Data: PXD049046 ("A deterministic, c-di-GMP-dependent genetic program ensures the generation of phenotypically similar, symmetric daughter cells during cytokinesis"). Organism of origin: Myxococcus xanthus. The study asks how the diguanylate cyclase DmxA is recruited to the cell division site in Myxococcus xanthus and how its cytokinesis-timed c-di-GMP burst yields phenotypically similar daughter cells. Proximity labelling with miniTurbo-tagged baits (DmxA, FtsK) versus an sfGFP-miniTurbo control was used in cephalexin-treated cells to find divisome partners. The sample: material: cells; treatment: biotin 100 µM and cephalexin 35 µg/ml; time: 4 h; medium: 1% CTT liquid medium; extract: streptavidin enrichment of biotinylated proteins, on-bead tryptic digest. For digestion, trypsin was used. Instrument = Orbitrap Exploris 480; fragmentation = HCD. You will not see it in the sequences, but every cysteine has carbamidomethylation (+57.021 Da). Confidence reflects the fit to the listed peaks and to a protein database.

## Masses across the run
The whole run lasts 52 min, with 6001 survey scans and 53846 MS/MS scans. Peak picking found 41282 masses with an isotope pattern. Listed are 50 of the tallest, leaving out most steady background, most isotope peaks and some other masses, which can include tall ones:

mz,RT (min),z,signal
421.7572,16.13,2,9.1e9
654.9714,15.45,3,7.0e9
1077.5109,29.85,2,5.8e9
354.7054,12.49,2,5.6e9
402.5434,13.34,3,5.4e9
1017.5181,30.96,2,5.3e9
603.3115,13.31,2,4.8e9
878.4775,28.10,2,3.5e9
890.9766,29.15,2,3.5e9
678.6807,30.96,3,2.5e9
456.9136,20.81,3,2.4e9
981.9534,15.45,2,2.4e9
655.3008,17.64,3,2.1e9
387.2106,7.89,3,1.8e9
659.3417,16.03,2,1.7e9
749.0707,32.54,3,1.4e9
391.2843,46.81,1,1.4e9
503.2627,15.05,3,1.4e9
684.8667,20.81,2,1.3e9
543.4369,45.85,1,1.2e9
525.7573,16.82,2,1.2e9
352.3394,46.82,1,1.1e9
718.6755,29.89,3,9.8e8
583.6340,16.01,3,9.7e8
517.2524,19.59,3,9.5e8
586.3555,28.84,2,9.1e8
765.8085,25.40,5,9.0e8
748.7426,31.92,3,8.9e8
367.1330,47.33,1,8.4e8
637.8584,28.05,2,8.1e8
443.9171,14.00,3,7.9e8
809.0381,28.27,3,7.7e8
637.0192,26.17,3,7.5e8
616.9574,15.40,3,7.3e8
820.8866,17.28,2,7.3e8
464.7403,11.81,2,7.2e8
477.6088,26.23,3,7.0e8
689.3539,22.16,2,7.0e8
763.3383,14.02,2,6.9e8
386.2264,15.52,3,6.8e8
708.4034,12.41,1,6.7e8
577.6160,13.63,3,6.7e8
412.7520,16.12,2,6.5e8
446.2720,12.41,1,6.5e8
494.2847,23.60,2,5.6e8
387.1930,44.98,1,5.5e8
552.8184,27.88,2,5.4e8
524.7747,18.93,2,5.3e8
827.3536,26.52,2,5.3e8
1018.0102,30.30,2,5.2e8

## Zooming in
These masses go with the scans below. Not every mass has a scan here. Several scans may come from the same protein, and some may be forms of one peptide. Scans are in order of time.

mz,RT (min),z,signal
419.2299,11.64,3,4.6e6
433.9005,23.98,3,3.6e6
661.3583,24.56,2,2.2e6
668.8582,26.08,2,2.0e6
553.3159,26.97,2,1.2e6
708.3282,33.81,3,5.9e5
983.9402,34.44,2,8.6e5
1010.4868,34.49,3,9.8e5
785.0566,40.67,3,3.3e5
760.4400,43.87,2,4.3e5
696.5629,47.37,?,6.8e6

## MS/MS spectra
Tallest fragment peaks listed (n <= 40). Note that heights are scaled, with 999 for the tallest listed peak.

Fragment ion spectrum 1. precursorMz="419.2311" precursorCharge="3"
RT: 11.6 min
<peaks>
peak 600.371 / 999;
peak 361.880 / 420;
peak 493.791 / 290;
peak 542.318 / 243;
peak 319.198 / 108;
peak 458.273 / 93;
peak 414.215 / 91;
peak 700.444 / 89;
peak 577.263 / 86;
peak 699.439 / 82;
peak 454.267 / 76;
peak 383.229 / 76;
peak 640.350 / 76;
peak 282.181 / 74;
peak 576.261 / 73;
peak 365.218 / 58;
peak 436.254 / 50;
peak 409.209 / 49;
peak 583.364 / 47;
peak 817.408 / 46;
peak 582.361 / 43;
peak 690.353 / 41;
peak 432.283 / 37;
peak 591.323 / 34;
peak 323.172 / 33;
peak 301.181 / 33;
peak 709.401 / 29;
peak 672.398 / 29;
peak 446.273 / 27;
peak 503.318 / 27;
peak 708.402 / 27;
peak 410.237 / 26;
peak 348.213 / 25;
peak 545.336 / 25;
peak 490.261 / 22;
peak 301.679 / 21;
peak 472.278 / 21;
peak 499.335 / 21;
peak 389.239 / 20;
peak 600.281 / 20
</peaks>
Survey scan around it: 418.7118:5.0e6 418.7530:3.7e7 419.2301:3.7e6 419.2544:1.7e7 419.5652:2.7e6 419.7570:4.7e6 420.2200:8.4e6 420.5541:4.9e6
What each peak is: 672.398 = y6; 458.273 = y8^2+; 493.791 = y9^2+; 542.318 = y10^2+; 361.880 = y10^3+; 591.323 = y11-NH3^2+
Rank 1: GDPASRPSTLVR
How sure: probable
Source protein: 3,4-dihydroxy-2-butanone 4-phosphate synthase (ribBA, Q1D6W6)
Another precursor seems to contribute: HVPALTAK (2+, m/z 418.75): 319.198 = y3; 432.283 = y4; 503.318 = y5; 600.371 = y6; 699.439 = y7

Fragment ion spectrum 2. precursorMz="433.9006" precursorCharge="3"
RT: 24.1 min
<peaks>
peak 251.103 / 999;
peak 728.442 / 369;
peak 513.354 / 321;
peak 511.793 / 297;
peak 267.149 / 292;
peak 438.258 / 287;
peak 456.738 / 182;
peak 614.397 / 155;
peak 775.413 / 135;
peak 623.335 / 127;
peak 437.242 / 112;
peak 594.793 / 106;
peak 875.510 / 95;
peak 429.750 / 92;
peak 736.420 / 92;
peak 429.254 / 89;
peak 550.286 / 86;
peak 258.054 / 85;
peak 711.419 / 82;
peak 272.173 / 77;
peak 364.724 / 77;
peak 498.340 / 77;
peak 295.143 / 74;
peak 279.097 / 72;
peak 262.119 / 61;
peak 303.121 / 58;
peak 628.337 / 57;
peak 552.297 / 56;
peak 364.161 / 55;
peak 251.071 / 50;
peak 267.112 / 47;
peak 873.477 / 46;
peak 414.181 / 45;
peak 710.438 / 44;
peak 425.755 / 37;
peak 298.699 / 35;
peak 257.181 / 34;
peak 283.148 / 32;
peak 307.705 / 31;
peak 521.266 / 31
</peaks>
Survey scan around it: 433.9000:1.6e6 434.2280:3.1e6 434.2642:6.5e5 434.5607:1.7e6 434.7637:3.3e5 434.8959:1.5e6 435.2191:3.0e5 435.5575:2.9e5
What each peak is: 552.297 = y4; 623.335 = y5; 736.420 = y6; 873.477 = y7; 437.242 = y7^2+; 550.286 = y9^2+
Rank 1: VTPEHLAFMVR
How sure: probable
Source protein: 3,4-dihydroxy-2-butanone 4-phosphate synthase (ribBA, Q1D6W6)
Another precursor seems to contribute: DYFFNTPLKR (3+, m/z 434.23): 279.097 = b2; 513.354 = y4; 614.397 = y5; 728.442 = y6; 875.510 = y7

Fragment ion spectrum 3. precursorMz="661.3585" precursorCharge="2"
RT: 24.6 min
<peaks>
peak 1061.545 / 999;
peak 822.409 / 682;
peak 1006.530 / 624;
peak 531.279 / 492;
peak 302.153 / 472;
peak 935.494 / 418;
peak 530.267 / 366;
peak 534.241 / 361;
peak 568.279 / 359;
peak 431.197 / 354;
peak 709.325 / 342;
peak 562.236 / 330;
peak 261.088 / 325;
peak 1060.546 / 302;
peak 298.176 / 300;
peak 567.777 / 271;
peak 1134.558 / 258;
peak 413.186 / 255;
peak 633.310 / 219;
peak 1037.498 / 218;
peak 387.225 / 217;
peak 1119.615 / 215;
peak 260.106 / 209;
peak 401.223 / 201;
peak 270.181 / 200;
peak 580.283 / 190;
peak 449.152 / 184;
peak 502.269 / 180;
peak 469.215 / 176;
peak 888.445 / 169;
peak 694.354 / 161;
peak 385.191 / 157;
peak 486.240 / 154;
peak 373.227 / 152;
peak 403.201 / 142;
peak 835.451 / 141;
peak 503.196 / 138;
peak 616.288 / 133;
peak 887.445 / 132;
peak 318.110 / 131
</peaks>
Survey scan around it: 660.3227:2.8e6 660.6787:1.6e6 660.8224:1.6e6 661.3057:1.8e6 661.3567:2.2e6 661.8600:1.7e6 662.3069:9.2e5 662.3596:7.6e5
What each peak is: 580.283 = y4; 709.325 = y5; 822.409 = y6; 935.494 = y7; 1006.530 = y8; 1119.615 = y9; 387.225 = b4; 298.176 = b3-H2O
Rank 1: TTIAILENYQR
How sure: secure
Source protein: Serine--tRNA ligase (serS, Q1DAZ4)

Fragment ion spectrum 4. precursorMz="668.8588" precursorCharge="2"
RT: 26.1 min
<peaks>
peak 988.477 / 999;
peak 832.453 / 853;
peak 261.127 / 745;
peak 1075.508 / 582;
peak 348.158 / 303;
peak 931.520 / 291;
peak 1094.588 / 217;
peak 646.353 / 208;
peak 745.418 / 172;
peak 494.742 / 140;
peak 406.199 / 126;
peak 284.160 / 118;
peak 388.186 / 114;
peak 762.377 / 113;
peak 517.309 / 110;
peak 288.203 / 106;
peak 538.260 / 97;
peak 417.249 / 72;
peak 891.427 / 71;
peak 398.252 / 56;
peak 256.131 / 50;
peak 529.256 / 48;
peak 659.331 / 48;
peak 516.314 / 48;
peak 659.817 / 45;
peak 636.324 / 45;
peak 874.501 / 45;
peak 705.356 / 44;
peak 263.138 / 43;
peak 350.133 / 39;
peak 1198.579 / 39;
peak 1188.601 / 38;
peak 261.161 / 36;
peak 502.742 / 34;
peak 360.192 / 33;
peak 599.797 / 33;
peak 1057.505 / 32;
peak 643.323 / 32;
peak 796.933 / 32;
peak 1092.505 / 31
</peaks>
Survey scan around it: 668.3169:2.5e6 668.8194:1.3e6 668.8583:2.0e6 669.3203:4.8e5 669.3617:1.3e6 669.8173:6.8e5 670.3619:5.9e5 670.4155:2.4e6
What each peak is: 517.309 = y5; 646.353 = y6; 745.418 = y7; 832.453 = y8; 931.520 = y9; 1094.588 = y10; 406.199 = b3; 388.186 = b3-H2O
Rank 1: ELYVSVESLAAR
How sure: secure
Source protein: Serine--tRNA ligase (serS, Q1DAZ4)
Another precursor seems to contribute: M[Oxidation]LSPEDMVELR (2+, m/z 668.32): 261.127 = b2; 288.203 = y2; 348.158 = b3; 417.249 = y3; 516.314 = y4; 762.377 = y6; 891.427 = y7; 988.477 = y8; 1075.508 = y9; 1188.601 = y10

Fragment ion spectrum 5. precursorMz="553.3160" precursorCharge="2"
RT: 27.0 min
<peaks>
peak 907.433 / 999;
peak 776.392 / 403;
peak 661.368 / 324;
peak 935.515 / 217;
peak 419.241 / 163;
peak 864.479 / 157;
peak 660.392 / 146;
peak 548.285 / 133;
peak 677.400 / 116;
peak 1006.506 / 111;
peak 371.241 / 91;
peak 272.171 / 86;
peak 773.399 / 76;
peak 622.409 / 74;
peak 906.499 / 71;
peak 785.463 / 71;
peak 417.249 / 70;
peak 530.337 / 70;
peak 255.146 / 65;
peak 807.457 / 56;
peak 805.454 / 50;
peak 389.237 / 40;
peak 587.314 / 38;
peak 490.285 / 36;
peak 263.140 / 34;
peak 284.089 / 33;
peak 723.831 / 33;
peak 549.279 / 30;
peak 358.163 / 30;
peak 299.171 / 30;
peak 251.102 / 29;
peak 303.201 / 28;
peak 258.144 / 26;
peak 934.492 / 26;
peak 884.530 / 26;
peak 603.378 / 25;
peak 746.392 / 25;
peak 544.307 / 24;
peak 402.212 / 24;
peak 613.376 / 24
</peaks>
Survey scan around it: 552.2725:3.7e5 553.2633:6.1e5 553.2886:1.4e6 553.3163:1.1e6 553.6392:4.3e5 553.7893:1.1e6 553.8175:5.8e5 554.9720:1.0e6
What each peak is: 389.237 = y3; 490.285 = y4; 660.392 = y6; 807.457 = y7; 864.479 = y8; 935.515 = y9; 299.171 = b4; 258.144 = y2-H2O; 544.307 = parent-H2O^2+
Rank 1: GLAGFGLTIEK
How sure: secure
Source protein: 3,4-dihydroxy-2-butanone 4-phosphate synthase (ribBA, Q1D6W6)
Another precursor seems to contribute: VVMDLEFPR (2+, m/z 553.29): 272.171 = y2; 419.241 = y3; 548.285 = y4; 661.368 = y5; 776.392 = y6; 907.433 = y7

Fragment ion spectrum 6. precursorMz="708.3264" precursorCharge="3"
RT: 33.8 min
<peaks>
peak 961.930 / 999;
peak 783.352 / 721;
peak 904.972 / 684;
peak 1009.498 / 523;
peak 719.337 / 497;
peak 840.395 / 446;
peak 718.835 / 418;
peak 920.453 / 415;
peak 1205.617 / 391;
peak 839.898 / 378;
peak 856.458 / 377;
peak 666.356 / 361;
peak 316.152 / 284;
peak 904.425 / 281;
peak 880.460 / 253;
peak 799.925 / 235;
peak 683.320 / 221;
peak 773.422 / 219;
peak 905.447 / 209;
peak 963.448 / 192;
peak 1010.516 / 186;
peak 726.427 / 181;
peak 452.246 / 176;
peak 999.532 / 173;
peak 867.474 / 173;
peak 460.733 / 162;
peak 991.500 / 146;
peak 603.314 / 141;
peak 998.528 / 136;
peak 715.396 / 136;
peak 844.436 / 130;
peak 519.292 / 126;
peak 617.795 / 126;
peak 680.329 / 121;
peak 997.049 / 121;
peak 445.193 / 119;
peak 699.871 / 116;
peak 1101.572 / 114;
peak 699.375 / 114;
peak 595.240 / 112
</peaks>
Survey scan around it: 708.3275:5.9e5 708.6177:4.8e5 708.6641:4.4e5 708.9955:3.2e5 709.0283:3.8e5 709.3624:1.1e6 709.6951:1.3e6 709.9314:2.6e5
What each peak is: 452.246 = y7^2+; 617.795 = y10^2+; 683.320 = y11^2+; 718.835 = y12^2+; 783.352 = y13^2+; 839.898 = y14^2+; 904.425 = y15^2+; 961.930 = y16^2+; 316.152 = b3; 445.193 = b4; 719.337 = y12^2+ isotope; 840.395 = y14^2+ isotope
Rank 1: SLDELEAMTDDACDILRR
How sure: probable
Source protein: Serine--tRNA ligase (serS, Q1DAZ4)

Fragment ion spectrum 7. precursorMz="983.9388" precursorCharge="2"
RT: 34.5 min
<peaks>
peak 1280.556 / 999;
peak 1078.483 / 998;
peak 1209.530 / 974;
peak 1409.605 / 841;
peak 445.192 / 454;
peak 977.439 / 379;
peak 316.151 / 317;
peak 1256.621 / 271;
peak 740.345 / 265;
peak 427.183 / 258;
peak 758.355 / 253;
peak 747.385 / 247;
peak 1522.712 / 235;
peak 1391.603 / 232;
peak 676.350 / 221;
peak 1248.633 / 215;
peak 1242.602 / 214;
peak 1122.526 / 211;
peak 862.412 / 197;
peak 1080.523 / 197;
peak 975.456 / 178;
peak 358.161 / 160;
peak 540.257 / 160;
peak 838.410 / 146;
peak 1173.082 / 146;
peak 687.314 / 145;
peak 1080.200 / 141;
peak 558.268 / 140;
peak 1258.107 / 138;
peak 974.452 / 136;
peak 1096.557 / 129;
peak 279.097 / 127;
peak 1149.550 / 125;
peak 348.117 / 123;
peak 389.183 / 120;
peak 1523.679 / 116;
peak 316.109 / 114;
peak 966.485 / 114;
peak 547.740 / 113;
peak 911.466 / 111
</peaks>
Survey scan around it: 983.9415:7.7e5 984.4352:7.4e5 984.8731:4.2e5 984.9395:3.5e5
What each peak is: 676.350 = y5; 747.385 = y6; 862.412 = y7; 977.439 = y8; 1078.483 = y9; 1209.530 = y10; 1280.556 = y11; 1409.605 = y12; 1522.712 = y13; 316.151 = b3; 445.192 = b4; 558.268 = b5; 687.314 = b6; 758.355 = b7; 1391.603 = y12-H2O; 427.183 = b4-H2O; 540.257 = b5-H2O; 740.345 = b7-H2O; 358.161 = internal LDE
Rank 1: SLDELEAMTDDACDILR
How sure: secure
Source protein: Serine--tRNA ligase (serS, Q1DAZ4)

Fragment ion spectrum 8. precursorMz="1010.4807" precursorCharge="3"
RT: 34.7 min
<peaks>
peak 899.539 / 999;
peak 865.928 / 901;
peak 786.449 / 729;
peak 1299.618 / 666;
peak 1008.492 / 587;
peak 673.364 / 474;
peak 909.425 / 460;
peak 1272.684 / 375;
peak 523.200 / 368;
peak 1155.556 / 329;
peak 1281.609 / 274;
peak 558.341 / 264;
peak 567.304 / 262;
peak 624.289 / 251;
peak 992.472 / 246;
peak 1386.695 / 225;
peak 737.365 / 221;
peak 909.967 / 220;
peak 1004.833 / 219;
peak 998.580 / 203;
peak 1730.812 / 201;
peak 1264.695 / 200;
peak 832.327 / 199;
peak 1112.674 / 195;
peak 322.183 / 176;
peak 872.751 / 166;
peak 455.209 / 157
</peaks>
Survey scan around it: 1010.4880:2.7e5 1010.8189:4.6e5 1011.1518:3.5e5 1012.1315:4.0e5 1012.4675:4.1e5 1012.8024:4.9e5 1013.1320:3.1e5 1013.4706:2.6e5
What each peak is: 558.341 = y5; 673.364 = y6; 786.449 = y7; 899.539 = y8; 998.580 = y9; 1272.684 = y11; 1386.695 = y12; 1730.812 = y15; 865.928 = y15^2+; 322.183 = b3; 624.289 = b6; 737.365 = b7; 909.425 = b9; 455.209 = b9^2+; 1008.492 = b10; 1155.556 = b11; 1299.618 = b13; 1281.609 = b13-H2O
Rank 1: LHAACALGDVFGSPSCNCNVLLDQALAR
How sure: secure
Source protein: 3,4-dihydroxy-2-butanone 4-phosphate synthase (ribBA, Q1D6W6)

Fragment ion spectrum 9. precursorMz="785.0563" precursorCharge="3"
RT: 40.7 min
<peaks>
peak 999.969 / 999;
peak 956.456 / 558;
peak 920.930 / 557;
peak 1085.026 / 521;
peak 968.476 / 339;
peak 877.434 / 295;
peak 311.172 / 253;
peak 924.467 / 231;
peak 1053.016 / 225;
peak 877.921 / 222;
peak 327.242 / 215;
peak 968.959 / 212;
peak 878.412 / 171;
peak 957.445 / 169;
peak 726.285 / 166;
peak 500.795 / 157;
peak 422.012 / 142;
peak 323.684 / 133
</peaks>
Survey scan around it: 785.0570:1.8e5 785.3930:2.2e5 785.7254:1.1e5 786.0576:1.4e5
What each peak is: 726.285 = y6; 877.434 = y15^2+; 920.930 = y16^2+; 956.456 = y17^2+; 999.969 = y18^2+; 1085.026 = y20^2+
Rank 1: LAGLSASGILCELVKDDGTM[Oxidation]MR
How sure: uncertain
Other possibilities: LAGLSASGILCELVKDDGTMM[Oxidation]R (uncertain)
The doubt is over which residue is modified.
Source protein: 3,4-dihydroxy-2-butanone 4-phosphate synthase (ribBA, Q1D6W6)

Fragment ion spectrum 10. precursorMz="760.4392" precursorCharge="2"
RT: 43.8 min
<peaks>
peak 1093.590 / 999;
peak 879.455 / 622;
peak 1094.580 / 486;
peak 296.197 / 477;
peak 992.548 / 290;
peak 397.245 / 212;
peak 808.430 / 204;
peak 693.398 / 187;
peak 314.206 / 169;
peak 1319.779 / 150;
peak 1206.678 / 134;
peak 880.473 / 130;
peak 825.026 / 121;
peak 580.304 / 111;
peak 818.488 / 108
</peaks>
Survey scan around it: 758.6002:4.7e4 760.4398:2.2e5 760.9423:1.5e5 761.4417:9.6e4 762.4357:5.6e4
What each peak is: 580.304 = y4; 693.398 = y5; 808.430 = y6; 879.455 = y7; 992.548 = y8; 1093.590 = y9; 1206.678 = y10; 1319.779 = y11; 314.206 = b3; 296.197 = b3-H2O
Rank 1: LSLITIADLIEYR
How sure: secure
Source protein: 3,4-dihydroxy-2-butanone 4-phosphate synthase (ribBA, Q1D6W6)

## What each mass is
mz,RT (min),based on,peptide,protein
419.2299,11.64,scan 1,GDPASRPSTLVR,ribBA
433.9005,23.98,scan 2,VTPEHLAFMVR,ribBA
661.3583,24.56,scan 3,TTIAILENYQR,serS
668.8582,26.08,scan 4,ELYVSVESLAAR,serS
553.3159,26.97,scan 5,GLAGFGLTIEK,ribBA
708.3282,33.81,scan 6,SLDELEAMTDDACDILRR,serS
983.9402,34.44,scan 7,SLDELEAMTDDACDILR,serS
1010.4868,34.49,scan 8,LHAACALGDVFGSPSCNCNVLLDQALAR,ribBA
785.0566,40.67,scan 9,LAGLSASGILCELVKDDGTM[Oxidation]MR (site uncertain),ribBA
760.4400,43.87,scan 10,LSLITIADLIEYR,ribBA
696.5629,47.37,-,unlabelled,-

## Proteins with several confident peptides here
- Scans 1, 2, 5, 8, 9 and 10: 6 peptides of 3,4-dihydroxy-2-butanone 4-phosphate synthase (ribBA, Q1D6W6). These scans cover residues 44-54, 157-178, 191-203, 246-285 and 356-366 of its 373 residues.
- Scans 3, 4, 6 and 7: 4 peptides of Serine--tRNA ligase (serS, Q1DAZ4). These scans cover residues 39-50, 295-312 and 392-402 of its 426 residues.